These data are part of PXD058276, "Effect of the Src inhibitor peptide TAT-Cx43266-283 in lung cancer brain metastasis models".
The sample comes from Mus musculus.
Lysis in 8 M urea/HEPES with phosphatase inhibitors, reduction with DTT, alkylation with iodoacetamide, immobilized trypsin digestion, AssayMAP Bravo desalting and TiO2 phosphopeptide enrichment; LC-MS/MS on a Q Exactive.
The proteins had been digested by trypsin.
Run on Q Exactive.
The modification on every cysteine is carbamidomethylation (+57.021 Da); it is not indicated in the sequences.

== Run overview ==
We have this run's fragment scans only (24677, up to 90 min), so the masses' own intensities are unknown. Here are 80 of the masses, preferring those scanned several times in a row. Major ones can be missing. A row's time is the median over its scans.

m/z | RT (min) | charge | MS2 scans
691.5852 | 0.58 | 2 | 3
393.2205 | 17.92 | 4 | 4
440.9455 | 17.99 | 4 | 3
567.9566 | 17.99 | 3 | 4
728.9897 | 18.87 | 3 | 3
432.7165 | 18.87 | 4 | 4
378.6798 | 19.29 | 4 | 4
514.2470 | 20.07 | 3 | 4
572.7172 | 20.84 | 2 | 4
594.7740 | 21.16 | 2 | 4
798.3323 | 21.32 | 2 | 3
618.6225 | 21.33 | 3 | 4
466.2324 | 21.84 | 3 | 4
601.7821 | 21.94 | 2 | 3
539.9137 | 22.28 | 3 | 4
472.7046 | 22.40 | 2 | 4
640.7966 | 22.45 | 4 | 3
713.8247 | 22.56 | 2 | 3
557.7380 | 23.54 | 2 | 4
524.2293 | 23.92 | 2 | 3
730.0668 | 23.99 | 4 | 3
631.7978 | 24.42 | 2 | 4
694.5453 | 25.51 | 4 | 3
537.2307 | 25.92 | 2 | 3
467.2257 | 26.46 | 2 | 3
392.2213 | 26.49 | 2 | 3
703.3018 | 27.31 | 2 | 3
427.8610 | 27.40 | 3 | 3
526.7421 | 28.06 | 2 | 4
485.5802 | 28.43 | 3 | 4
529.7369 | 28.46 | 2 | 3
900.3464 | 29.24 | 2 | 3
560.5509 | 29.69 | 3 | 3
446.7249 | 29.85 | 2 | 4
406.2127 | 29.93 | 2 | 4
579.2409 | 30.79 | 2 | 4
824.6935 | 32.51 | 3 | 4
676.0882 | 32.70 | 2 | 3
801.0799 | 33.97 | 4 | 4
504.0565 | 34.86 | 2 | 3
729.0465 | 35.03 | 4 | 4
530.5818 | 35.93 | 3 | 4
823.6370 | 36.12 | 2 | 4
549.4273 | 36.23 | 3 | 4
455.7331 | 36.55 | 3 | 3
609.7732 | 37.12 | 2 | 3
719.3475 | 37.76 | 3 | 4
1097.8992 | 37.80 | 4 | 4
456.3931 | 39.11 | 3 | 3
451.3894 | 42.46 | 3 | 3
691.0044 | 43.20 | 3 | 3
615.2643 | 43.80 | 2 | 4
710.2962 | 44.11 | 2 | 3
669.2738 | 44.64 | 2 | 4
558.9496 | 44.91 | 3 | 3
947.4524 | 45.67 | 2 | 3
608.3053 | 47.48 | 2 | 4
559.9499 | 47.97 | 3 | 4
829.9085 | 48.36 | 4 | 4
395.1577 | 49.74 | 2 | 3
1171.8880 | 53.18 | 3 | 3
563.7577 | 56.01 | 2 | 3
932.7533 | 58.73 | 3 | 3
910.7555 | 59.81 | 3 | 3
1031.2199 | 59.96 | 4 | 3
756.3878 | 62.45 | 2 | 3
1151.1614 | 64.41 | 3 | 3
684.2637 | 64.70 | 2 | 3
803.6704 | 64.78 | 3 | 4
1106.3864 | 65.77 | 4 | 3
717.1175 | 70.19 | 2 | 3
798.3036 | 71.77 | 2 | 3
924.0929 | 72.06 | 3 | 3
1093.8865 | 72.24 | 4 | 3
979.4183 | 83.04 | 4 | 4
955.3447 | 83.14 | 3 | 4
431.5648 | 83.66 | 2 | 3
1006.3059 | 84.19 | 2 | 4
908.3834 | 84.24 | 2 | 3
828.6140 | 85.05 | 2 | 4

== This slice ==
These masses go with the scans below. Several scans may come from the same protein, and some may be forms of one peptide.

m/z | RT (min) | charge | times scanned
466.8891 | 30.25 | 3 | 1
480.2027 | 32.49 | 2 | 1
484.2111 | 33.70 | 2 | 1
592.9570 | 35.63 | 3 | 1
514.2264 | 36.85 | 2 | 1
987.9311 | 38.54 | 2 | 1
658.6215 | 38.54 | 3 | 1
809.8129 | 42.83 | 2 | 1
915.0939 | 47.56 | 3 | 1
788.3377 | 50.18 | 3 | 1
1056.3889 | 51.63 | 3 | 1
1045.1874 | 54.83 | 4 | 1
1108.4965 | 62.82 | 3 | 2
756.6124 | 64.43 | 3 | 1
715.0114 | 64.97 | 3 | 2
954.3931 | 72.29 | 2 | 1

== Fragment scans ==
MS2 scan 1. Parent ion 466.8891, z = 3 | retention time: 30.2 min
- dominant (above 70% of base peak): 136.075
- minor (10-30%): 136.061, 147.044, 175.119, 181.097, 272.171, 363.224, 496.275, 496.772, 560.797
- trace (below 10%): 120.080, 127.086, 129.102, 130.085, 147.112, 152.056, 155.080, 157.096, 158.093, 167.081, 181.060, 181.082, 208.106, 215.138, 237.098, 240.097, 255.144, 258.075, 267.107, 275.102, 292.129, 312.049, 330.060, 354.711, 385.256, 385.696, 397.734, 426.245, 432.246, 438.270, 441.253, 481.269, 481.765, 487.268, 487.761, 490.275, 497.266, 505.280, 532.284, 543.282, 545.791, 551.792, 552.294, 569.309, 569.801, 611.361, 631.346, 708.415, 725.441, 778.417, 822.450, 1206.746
Proposed peptide: YQQSS[+79.9663]PSRLPR
Assignment confidence: highly likely
Close rivals: -
From: RIKEN cDNA D430041D05 gene (D430041D05Rik, A0A2R8VKG2)
Fragment ions:
m/z 136.075: imm Y
m/z 158.093: y1-NH3+
m/z 175.119: y1+
m/z 255.144: y2-NH3+
m/z 272.171: y2+
m/z 275.102: b2-NH3+
m/z 292.129: b2+
m/z 354.711: y6-NH3++
m/z 363.224: y6++
m/z 385.256: y3+
m/z 397.734: y7-H3PO4++
m/z 441.253: y8-H3PO4++
m/z 505.280: y9-H3PO4++
m/z 569.309: y10-H3PO4++
m/z 611.361: y5-NH3+
m/z 708.415: y6-NH3+
m/z 725.441: y6+

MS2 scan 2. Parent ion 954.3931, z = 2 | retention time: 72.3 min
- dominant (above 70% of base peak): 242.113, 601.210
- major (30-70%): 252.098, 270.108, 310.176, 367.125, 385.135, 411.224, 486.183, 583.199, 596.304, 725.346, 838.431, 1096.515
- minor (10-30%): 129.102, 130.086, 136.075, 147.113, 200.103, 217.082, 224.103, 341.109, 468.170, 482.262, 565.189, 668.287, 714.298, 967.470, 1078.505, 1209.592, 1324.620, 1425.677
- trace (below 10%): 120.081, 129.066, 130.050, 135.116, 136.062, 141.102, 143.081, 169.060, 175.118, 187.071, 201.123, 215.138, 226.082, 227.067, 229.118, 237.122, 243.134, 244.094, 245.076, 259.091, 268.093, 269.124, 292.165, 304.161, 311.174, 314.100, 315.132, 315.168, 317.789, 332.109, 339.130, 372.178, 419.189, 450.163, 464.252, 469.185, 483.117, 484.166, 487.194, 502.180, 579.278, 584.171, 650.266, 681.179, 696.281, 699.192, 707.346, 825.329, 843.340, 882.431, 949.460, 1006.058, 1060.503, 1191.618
Proposed peptide: [+42.0106]-GST[+79.9663]DTDIEELENATYK
Assignment confidence: more likely than not
Close rivals: [+42.0106]-GS[+79.9663]TDTDIEELENATYK - less likely
The doubt is over which residue is modified.
From: Dual specificity calcium/calmodulin-dependent 3',5'-cyclic nucleotide phosphodiesterase 1A (Pde1a, Q61481)
Fragment ions under the best match:
m/z 129.102: y1-H2O+
m/z 130.086: y1-NH3+
m/z 136.075: imm Y
m/z 147.113: y1+
m/z 169.060: b2-H2O+
m/z 187.071: b2+
m/z 201.123: DI-CO internal
m/z 215.138: IE-CO internal
m/z 217.082: DT internal
m/z 226.082: EN-H2O internal
m/z 229.118: DI internal
m/z 243.134: IE internal
m/z 244.094: EN internal
m/z 259.091: EE internal
m/z 270.108: b3-H3PO4+
m/z 292.165: y2-H2O+
m/z 310.176: y2+
m/z 314.100: DTD-H2O internal
m/z 315.132: ENA internal
m/z 332.109: DTD internal
m/z 372.178: IEE internal
m/z 385.135: b4-H3PO4+
m/z 411.224: y3+
m/z 464.252: y4-H2O+
m/z 482.262: y4+
m/z 483.117: b4+
m/z 486.183: b5-H3PO4+
m/z 579.278: y5-NH3+
m/z 596.304: y5+
m/z 601.210: b6-H3PO4+
m/z 681.179: b6-H2O+
m/z 699.192: b6+
m/z 707.346: y6-H2O+
m/z 714.298: b7-H3PO4+
m/z 725.346: y6+
m/z 838.431: y7+
m/z 843.340: b8-H3PO4+
m/z 949.460: y8-H2O+
m/z 967.470: y8+
m/z 1078.505: y9-H2O+
m/z 1096.515: y9+
m/z 1209.592: y10+
m/z 1324.620: y11+
m/z 1425.677: y12+

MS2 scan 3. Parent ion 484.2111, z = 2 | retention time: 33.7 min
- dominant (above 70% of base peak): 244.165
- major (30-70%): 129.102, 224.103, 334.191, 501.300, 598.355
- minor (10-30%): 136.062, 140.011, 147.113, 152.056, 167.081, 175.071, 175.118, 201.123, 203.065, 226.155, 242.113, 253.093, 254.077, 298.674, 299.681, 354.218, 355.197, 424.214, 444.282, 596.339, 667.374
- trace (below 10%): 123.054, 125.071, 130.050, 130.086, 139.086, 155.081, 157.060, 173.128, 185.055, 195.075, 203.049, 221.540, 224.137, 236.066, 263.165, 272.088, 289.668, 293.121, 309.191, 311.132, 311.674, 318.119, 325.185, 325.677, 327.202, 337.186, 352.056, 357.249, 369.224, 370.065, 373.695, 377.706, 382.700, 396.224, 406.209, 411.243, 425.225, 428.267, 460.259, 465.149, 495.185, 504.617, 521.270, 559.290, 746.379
Proposed peptide: DSS[+79.9663]PGSLPK
Assignment confidence: almost certain
Close rivals: -
From: Probable ATP-dependent RNA helicase DDX20 (Ddx20, Q9JJY4)
Fragment ions:
m/z 129.102: y1-H2O+
m/z 130.086: y1-NH3+
m/z 147.113: y1+
m/z 155.081: PG internal
m/z 173.128: SL-CO internal
m/z 175.071: a2+
m/z 185.055: b2-H2O+
m/z 201.123: SL internal
m/z 203.065: b2+
m/z 224.103: PGS-H2O internal
m/z 226.155: y2-H2O+
m/z 242.113: PGS internal
m/z 244.165: y2+
m/z 272.088: b3-H3PO4+
m/z 299.681: y6++
m/z 334.191: y7-H3PO4++
m/z 352.056: b3-H2O+
m/z 355.197: PGSL internal
m/z 357.249: y3+
m/z 370.065: b3+
m/z 377.706: y8-H3PO4++
m/z 444.282: y4+
m/z 501.300: y5+
m/z 598.355: y6+
m/z 667.374: y7-H3PO4+

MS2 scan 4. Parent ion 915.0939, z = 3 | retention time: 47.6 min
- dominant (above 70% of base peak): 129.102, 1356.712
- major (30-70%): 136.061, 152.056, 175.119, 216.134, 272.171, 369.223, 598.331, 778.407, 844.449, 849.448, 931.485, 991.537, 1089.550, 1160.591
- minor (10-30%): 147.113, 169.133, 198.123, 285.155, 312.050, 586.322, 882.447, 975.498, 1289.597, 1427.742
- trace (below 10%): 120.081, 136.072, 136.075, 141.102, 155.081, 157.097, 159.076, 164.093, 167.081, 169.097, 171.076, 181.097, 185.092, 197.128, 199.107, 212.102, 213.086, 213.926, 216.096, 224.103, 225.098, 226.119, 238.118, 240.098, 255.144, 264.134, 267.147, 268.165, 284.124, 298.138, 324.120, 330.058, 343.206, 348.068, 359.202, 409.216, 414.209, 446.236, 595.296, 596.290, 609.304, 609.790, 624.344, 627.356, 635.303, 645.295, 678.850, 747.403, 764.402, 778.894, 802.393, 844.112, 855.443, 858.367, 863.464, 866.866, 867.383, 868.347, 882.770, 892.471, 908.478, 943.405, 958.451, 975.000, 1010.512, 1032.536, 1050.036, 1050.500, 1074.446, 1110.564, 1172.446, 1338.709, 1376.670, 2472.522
Proposed peptide: SKS[+79.9663]FDYGNLSHAPVAGTSPSTLSPSR
Assignment confidence: more likely than not
Close rivals: S[+79.9663]KSFDYGNLSHAPVAGTSPSTLSPSR - less likely; SKSFDYGNLS[+79.9663]HAPVAGTSPSTLSPSR - less likely
The doubt is over which residue is modified.
From: Transcription factor HIVEP2 (Hivep2, Q3UHF7)
Fragment ions under the best match:
m/z 120.081: imm F
m/z 136.075: imm Y
m/z 175.119: y1+
m/z 198.123: b2-H2O+
m/z 199.107: b2-NH3+
m/z 216.134: b2+
m/z 268.165: APV internal
m/z 285.155: b3-H3PO4+
m/z 359.202: y3+
m/z 414.209: y8-NH3++
m/z 446.236: y4+
m/z 609.790: b11-H3PO4++
m/z 645.295: b12-H3PO4++
m/z 678.850: y14++
m/z 747.403: y7+
m/z 844.449: y8+
m/z 882.447: precursor-H3PO4+++
m/z 931.485: y9+
m/z 1032.536: y10+
m/z 1050.036: y21++
m/z 1074.446: b9-H2O+
m/z 1089.550: y11+
m/z 1160.591: y12+
m/z 1289.597: b12-H3PO4+
m/z 1338.709: y14-H2O+
m/z 1356.712: y14+
m/z 1427.742: y15+

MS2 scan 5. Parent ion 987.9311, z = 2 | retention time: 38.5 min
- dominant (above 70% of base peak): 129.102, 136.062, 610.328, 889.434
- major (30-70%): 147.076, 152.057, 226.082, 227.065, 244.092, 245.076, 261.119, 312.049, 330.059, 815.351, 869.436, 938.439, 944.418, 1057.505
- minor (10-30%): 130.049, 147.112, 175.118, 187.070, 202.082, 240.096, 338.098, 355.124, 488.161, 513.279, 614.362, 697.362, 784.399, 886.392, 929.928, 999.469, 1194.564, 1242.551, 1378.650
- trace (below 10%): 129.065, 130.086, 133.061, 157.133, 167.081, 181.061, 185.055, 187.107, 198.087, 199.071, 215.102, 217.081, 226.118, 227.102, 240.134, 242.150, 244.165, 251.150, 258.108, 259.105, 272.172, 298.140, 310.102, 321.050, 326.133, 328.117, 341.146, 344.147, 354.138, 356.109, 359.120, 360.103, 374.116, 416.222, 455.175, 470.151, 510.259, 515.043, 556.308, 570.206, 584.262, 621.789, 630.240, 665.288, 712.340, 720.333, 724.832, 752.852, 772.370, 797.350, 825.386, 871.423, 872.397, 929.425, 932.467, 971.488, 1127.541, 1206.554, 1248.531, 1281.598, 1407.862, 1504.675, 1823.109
Proposed peptide: NSGLGS[+79.9663]PSHLCSSPPGPSR picked at isotope +1
Assignment confidence: almost certain
Close rivals: -
From: RING finger protein unkempt homolog (Unk, Q8BL48)
Fragment ions:
m/z 175.118: y1+
m/z 185.055: b2-NH3+
m/z 202.082: b2+
m/z 259.105: b3+
m/z 416.222: y4+
m/z 513.279: y5+
m/z 610.328: y6+
m/z 630.240: b12-H2O++
m/z 697.362: y7+
m/z 752.852: y15-H3PO4++
m/z 784.399: y8+
m/z 938.439: precursor-H3PO4++
m/z 944.418: y9+
m/z 1057.505: y10+
m/z 1194.564: y11+
m/z 1281.598: y12+
m/z 1378.650: y13+

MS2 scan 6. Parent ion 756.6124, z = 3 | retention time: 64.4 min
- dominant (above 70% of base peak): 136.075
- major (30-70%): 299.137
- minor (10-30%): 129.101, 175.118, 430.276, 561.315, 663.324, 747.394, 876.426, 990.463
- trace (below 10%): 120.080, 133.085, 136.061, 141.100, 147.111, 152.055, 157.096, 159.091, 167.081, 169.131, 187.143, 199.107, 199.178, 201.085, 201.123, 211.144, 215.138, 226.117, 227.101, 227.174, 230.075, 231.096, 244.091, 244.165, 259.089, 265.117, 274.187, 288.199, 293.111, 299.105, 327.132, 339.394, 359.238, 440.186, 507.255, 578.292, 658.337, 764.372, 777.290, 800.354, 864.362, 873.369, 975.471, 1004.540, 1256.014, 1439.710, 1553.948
Proposed peptide: YYEEDS[+79.9663]DS[+79.9663]DKEWMAALR
Assignment confidence: almost certain
Close rivals: -
From: E3 ubiquitin-protein ligase Praja-1 (Pja1, O55176)
Fragment ions:
m/z 136.075: imm Y
m/z 159.091: imm W
m/z 175.118: y1+
m/z 231.096: EE-CO internal
m/z 259.089: EE internal
m/z 265.117: YE-CO internal
m/z 288.199: y2+
m/z 293.111: YE internal
m/z 299.137: a2+
m/z 327.132: b2+
m/z 359.238: y3+
m/z 430.276: y4+
m/z 561.315: y5+
m/z 747.394: y6+
m/z 876.426: y7+
m/z 1004.540: y8+

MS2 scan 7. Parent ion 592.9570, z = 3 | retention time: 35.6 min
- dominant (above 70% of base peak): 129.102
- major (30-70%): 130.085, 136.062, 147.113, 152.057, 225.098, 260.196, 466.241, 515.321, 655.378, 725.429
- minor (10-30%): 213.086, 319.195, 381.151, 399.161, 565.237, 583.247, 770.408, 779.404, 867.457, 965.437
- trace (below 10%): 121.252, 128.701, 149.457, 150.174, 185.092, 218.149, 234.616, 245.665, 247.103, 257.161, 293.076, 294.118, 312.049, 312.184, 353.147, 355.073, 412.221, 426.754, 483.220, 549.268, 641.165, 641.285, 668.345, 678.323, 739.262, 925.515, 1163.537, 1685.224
Proposed peptide: KQS[+79.9663]EADLAEPRPDLK
Assignment confidence: highly likely
Close rivals: -
From: Layilin (Layn, Q8C351)
Fragment ions:
m/z 129.102: y1-H2O+
m/z 130.085: y1-NH3+
m/z 147.113: y1+
m/z 257.161: b2+
m/z 260.196: y2+
m/z 466.241: PRPD internal
m/z 641.285: b6-H3PO4+
m/z 668.345: y12-H2O++
m/z 725.429: y6+
m/z 739.262: b6+
m/z 925.515: y8+

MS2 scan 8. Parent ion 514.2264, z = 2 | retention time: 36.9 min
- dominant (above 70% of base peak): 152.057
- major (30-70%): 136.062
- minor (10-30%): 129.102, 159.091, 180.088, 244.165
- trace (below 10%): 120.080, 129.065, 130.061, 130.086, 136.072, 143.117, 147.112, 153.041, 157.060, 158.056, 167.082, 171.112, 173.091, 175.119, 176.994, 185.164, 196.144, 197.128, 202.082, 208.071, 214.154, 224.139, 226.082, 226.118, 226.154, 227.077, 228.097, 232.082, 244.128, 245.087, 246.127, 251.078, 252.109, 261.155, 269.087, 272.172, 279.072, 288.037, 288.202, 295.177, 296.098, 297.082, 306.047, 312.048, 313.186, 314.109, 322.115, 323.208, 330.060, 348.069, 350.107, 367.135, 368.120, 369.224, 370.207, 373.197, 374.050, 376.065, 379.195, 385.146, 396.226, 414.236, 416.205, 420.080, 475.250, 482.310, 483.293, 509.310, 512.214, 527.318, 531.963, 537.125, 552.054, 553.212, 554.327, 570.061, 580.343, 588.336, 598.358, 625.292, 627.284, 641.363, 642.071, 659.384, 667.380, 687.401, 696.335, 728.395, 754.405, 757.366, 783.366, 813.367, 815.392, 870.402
Proposed peptide: unknown

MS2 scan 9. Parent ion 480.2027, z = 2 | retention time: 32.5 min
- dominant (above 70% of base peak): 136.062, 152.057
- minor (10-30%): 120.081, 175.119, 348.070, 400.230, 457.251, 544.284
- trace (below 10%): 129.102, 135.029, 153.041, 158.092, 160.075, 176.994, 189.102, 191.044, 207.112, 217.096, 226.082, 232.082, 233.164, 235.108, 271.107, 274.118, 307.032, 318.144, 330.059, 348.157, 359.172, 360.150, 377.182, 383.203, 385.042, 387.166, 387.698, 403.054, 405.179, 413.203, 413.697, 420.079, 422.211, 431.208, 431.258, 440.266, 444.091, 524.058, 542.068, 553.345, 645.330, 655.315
Proposed peptide: S[+79.9663]FTSGPGAR
Assignment confidence: highly likely
Close rivals: -
From: Keratin, type II cytoskeletal 8 (Krt8, P11679) (or a close relative)
Fragment ions:
m/z 120.081: imm F
m/z 158.092: y1-NH3+
m/z 175.119: y1+
m/z 217.096: b2-H3PO4+
m/z 318.144: b3-H3PO4+
m/z 383.203: y4-NH3+
m/z 387.698: y8-H2O++
m/z 400.230: y4+
m/z 405.179: b4-H3PO4+
m/z 457.251: y5+
m/z 544.284: y6+
m/z 645.330: y7+

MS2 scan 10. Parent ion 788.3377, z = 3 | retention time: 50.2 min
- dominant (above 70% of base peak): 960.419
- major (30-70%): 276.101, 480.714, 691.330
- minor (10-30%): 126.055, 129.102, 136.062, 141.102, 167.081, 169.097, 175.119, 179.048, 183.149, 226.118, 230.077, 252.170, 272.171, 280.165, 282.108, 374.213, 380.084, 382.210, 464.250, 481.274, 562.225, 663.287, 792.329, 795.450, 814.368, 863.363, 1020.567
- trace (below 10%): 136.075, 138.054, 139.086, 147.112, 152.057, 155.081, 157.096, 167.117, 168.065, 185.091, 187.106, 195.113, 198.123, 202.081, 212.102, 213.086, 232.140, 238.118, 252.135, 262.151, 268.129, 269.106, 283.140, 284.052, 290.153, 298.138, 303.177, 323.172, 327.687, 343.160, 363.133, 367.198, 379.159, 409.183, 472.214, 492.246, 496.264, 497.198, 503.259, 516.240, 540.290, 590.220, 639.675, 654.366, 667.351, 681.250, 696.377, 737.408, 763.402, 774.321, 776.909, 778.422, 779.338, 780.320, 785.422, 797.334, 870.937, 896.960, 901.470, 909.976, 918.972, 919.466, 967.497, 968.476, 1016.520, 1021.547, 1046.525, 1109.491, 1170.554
Proposed peptide: DNLGNSNVPDS[+79.9663]PIPAECEAAGR
Assignment confidence: almost certain
Close rivals: -
From: Melanoma inhibitory activity protein 2 (Mia2, Q91ZV0)
Fragment ions:
m/z 175.119: y1+
m/z 202.081: a2+
m/z 230.077: b2+
m/z 232.140: y2+
m/z 252.135: y5++
m/z 298.138: PAE internal
m/z 303.177: y3+
m/z 343.160: b3+
m/z 374.213: y4+
m/z 380.084: PDS[+79.9663] internal
m/z 480.714: y9++
m/z 497.198: b5-NH3+
m/z 503.259: y5+
m/z 590.220: PDS[+79.9663]PI internal
m/z 663.287: y6+
m/z 774.321: y7-H2O+
m/z 792.329: y7+
m/z 797.334: b8-NH3+
m/z 814.368: b8+
m/z 863.363: y8+
m/z 960.419: y9+
m/z 1170.554: y11+

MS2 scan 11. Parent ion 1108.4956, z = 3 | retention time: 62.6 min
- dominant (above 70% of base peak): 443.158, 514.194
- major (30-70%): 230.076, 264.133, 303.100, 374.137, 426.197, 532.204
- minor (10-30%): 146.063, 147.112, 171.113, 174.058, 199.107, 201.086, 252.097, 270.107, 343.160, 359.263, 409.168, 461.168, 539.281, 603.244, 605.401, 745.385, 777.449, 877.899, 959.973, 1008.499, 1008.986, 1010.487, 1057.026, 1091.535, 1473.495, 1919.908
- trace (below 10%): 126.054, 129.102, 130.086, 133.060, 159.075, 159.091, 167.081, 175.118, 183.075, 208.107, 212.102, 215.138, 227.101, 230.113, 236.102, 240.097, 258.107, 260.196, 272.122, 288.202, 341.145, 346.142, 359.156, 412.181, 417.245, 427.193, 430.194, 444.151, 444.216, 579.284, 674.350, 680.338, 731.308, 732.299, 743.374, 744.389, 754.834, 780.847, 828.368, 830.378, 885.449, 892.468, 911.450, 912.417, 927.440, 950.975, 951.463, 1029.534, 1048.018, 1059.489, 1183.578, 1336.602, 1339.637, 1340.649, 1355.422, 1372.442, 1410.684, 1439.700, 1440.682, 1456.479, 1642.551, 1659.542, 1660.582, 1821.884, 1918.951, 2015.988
Proposed peptide: [+42.0106]-MEASAAEQPSS[+79.9663]PPPPLGDHCIHDGDFVVLK
Assignment confidence: highly likely
Close rivals: -
From: tRNA (adenine(58)-N(1))-methyltransferase non-catalytic subunit TRM6 (Trmt6, Q8CE96)
Fragment ions:
m/z 129.102: y1-H2O+
m/z 130.086: y1-NH3+
m/z 146.063: a1+
m/z 147.112: y1+
m/z 159.075: AS internal
m/z 171.113: LG internal
m/z 174.058: b1+
m/z 183.075: EA-H2O internal
m/z 201.086: EA internal
m/z 212.102: ASA-H2O internal
m/z 230.113: ASA internal
m/z 240.097: EQ-H2O internal
m/z 258.107: EQ internal
m/z 260.196: y2+
m/z 272.122: AAE internal
m/z 303.100: b2+
m/z 346.142: a3+
m/z 359.156: EASA internal
m/z 359.263: y3+
m/z 374.137: b3+
m/z 426.197: AEQP internal
m/z 443.158: b4-H2O+
m/z 461.168: b4+
m/z 514.194: b5-H2O+
m/z 532.204: b5+
m/z 603.244: b6+
m/z 605.401: y5+
m/z 777.449: y7+
m/z 892.468: y8+
m/z 911.450: y16++
m/z 950.975: y17-H2O++
m/z 951.463: y17-NH3++
m/z 959.973: y17++
m/z 1008.499: y18++
m/z 1029.534: y9+
m/z 1048.018: y19-H2O++
m/z 1057.026: y19++
m/z 1091.535: y20-H3PO4++
m/z 1183.578: y22-H3PO4++
m/z 1439.700: y12+
m/z 1821.884: y16+
m/z 1918.951: y17+
m/z 2015.988: y18+

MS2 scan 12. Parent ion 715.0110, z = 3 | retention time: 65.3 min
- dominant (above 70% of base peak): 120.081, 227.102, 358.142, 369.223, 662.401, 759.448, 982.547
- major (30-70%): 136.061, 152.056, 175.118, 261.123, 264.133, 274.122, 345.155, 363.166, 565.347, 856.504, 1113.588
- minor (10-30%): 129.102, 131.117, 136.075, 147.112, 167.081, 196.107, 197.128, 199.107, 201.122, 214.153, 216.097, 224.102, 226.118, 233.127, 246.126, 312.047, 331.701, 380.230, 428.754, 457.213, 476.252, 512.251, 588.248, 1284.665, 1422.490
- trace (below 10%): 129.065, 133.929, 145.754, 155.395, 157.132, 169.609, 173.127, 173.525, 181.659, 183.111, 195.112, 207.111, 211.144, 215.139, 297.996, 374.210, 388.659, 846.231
Proposed peptide: FSQLPEMVMGS[+79.9663]PPPPVPPR
Assignment confidence: almost certain
Close rivals: -
From: RIKEN cDNA D430041D05 gene (D430041D05Rik, A0A2R8VKG2)
Fragment ions:
m/z 120.081: imm F
m/z 175.118: y1+
m/z 195.112: PP internal
m/z 197.128: PV internal
m/z 199.107: PE-CO internal
m/z 207.111: a2+
m/z 211.144: LP internal
m/z 216.097: SQ internal
m/z 227.102: PE internal
m/z 331.701: y6++
m/z 345.155: b3-H2O+
m/z 358.142: PEM internal
m/z 363.166: b3+
m/z 369.223: y3+
m/z 380.230: y7++
m/z 428.754: y8++
m/z 457.213: PEMV internal
m/z 476.252: b4+
m/z 512.251: y9++
m/z 565.347: y5+
m/z 588.248: PEMVM internal
m/z 662.401: y6+
m/z 759.448: y7+
m/z 856.504: y8+
m/z 982.547: y10-H3PO4+
m/z 1113.588: y11-H3PO4+

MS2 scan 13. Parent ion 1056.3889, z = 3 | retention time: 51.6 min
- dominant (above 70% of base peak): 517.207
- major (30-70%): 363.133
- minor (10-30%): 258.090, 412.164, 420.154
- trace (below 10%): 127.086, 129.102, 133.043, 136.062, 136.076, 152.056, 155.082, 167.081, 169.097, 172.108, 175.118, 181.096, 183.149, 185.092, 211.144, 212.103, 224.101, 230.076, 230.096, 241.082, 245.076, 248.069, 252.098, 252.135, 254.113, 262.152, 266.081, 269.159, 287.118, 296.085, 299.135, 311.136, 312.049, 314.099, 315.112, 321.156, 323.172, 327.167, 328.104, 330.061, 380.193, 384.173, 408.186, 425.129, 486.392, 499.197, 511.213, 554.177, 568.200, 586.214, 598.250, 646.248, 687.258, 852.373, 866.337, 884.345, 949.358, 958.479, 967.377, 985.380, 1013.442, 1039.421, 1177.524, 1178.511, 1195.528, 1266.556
Proposed peptide: SPNPSDGGGDTPLAQS[+79.9663]DEEDGDDGGAEPGPCS
Assignment confidence: highly likely
Close rivals: -
From: Dysbindin domain-containing protein 2 (Dbndd2, Q9CRD4)
Fragment ions:
m/z 127.086: PG-CO internal
m/z 133.043: imm C(cam)
m/z 155.082: PG internal
m/z 167.081: b2-H2O+
m/z 183.149: PL-CO internal
m/z 185.092: b2+
m/z 211.144: PL internal
m/z 212.103: PN internal
m/z 230.076: DGG internal
m/z 230.096: PC-CO internal
m/z 245.076: DE internal
m/z 248.069: y2-H2O+
m/z 252.135: PGP internal
m/z 258.090: PC internal
m/z 266.081: y2+
m/z 299.135: b3+
m/z 315.112: GPC internal
m/z 363.133: y3+
m/z 412.164: PGPC internal
m/z 420.154: y4+
m/z 499.197: y5-H2O+
m/z 511.213: PNPSD internal
m/z 517.207: y5+
m/z 598.250: b6+
m/z 646.248: y6+
m/z 866.337: b10-H2O+
m/z 884.345: b10+
m/z 967.377: b11-H2O+
m/z 985.380: b11+
m/z 1177.524: b13-H2O+
m/z 1178.511: b13-NH3+
m/z 1195.528: b13+
m/z 1266.556: b14+

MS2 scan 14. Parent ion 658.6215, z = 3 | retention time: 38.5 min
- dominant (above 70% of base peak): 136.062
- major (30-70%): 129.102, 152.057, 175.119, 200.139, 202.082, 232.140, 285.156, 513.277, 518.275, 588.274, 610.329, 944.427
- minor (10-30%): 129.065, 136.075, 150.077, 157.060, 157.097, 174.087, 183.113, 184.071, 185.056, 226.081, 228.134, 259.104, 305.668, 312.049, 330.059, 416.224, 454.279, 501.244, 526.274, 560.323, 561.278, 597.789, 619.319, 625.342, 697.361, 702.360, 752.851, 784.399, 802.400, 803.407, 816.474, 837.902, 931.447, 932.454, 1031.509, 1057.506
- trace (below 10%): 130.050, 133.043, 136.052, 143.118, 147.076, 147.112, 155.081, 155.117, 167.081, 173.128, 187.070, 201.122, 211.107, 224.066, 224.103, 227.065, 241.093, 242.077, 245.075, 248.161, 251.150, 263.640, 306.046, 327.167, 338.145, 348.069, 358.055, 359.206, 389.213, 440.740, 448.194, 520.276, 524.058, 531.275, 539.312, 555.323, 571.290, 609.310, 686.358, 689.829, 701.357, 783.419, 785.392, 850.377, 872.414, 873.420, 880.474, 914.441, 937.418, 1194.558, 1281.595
Proposed peptide: NSGLGS[+79.9663]PSHLCSSPPGPSR
Assignment confidence: almost certain
Close rivals: -
From: RING finger protein unkempt homolog (Unk, Q8BL48)
Fragment ions:
m/z 133.043: imm C(cam)
m/z 174.087: a2+
m/z 175.119: y1+
m/z 184.071: b2-H2O+
m/z 185.056: b2-NH3+
m/z 202.082: b2+
m/z 228.134: GLG internal
m/z 241.093: b3-H2O+
m/z 242.077: b3-NH3+
m/z 259.104: b3+
m/z 305.668: y6++
m/z 359.206: y3+
m/z 416.224: y4+
m/z 513.277: y5+
m/z 597.789: y11++
m/z 610.329: y6+
m/z 689.829: y13++
m/z 697.361: y7+
m/z 752.851: y15-H3PO4++
m/z 784.399: y8+
m/z 837.902: y17-H3PO4++
m/z 932.454: b10-H3PO4+
m/z 944.427: y9+
m/z 1057.506: y10+
m/z 1194.558: y11+
m/z 1281.595: y12+
Probably co-isolated: GVQVETISPGDGR (2+, m/z 657.84): b2+ 157.097, y2+ 232.140, b3+ 285.156, y5+ 501.244, y6+ 588.274, y7+ 701.357, y8+ 802.400, y9+ 931.447

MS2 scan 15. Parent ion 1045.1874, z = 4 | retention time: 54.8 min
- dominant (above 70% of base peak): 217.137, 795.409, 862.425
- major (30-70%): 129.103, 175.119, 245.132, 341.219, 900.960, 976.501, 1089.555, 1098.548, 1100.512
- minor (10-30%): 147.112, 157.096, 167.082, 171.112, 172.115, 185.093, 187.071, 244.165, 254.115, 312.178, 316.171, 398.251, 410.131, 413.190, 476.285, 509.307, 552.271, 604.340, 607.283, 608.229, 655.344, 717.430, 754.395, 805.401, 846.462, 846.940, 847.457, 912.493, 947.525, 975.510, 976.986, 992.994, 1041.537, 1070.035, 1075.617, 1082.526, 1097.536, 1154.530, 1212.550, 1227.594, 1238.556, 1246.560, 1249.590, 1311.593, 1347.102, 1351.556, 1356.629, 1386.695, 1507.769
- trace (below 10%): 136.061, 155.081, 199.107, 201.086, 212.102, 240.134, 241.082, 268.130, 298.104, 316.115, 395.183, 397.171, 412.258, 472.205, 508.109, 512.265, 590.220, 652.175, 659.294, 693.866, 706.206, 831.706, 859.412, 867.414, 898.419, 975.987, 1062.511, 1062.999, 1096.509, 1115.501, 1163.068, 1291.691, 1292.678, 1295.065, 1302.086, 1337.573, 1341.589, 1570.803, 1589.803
Proposed peptide: IQRPSTTQEGEEMETDMDVADVTMESS[+79.9663]PGSSISMEHR
Assignment confidence: about even
Close rivals: IQRPSTTQEGEEMETDMDVADVTMES[+79.9663]SPGSSISMEHR - less likely; IQRPSTTQEGEEMETDMDVADVT[+79.9663]MESSPGSSISMEHR - less likely
The doubt is over which residue is modified.
From: E3 ubiquitin-protein ligase HUWE1 (Huwe1, Q3TNP1)
Fragment ions under the best match:
m/z 175.119: y1+
m/z 312.178: y2+
m/z 398.251: b3+
m/z 512.265: b9-H2O++
m/z 659.294: y5+
m/z 859.412: y7+
m/z 912.493: b8+
m/z 1041.537: b9+
m/z 1098.548: b10+
m/z 1100.512: y10+
m/z 1227.594: b11+
m/z 1356.629: b12+

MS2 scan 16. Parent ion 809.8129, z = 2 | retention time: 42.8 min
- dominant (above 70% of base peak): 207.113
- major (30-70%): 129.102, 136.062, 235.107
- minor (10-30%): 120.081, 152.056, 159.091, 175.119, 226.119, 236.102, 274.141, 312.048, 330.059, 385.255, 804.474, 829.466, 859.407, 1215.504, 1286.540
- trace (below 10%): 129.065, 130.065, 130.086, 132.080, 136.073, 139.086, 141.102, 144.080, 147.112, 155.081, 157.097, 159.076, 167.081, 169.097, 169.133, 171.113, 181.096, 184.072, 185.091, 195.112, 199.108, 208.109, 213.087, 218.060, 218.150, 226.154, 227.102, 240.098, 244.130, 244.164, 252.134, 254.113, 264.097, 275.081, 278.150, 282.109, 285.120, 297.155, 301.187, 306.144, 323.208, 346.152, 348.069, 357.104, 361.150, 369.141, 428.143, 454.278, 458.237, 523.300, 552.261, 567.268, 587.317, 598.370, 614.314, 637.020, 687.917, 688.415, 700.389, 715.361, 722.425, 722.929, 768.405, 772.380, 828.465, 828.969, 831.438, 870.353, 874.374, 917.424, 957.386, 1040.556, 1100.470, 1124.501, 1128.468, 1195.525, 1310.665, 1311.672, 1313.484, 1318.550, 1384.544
Proposed peptide: unidentified

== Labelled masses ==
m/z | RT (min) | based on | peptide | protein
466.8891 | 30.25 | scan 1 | YQQSS[+79.9663]PSRLPR | RIKEN cDNA D430041D05 gene (A0A2R8VKG2)
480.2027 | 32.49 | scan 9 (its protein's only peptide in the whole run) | S[+79.9663]FTSGPGAR | Krt8 (or a close relative) (rests on one peptide)
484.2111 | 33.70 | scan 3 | DSS[+79.9663]PGSLPK | Ddx20
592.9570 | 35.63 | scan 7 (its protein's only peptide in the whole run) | KQS[+79.9663]EADLAEPRPDLK | Layn (rests on one peptide)
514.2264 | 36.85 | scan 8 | not assigned | -
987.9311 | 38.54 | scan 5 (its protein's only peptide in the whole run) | NSGLGS[+79.9663]PSHLCSSPPGPSR picked at isotope +1 | Unk (rests on one peptide)
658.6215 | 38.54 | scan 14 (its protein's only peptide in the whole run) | NSGLGS[+79.9663]PSHLCSSPPGPSR | Unk (rests on one peptide)
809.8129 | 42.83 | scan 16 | not assigned | -
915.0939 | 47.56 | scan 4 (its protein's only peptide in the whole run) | SKS[+79.9663]FDYGNLSHAPVAGTSPSTLSPSR (site uncertain) | Hivep2 (rests on one peptide)
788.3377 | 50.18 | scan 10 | DNLGNSNVPDS[+79.9663]PIPAECEAAGR | Mia2
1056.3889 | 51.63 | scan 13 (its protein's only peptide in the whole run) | SPNPSDGGGDTPLAQS[+79.9663]DEEDGDDGGAEPGPCS | Dbndd2 (rests on one peptide)
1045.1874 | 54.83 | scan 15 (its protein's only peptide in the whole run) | IQRPSTTQEGEEMETDMDVADVTMESS[+79.9663]PGSSISMEHR (site uncertain) | Huwe1 (rests on one peptide)
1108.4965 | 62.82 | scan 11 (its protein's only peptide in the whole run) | [+42.0106]-MEASAAEQPSS[+79.9663]PPPPLGDHCIHDGDFVVLK | Trmt6 (rests on one peptide)
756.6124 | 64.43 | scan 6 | YYEEDS[+79.9663]DS[+79.9663]DKEWMAALR | Pja1
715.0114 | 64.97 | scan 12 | FSQLPEMVMGS[+79.9663]PPPPVPPR | RIKEN cDNA D430041D05 gene (A0A2R8VKG2)
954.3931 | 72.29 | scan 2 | [+42.0106]-GST[+79.9663]DTDIEELENATYK (site uncertain) | Pde1a

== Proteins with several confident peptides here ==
- Scans 1 and 12: 2 peptides of RIKEN cDNA D430041D05 gene (D430041D05Rik, A0A2R8VKG2). These scans cover residues 1877-1895 and 2021-2031 of its 2099 residues.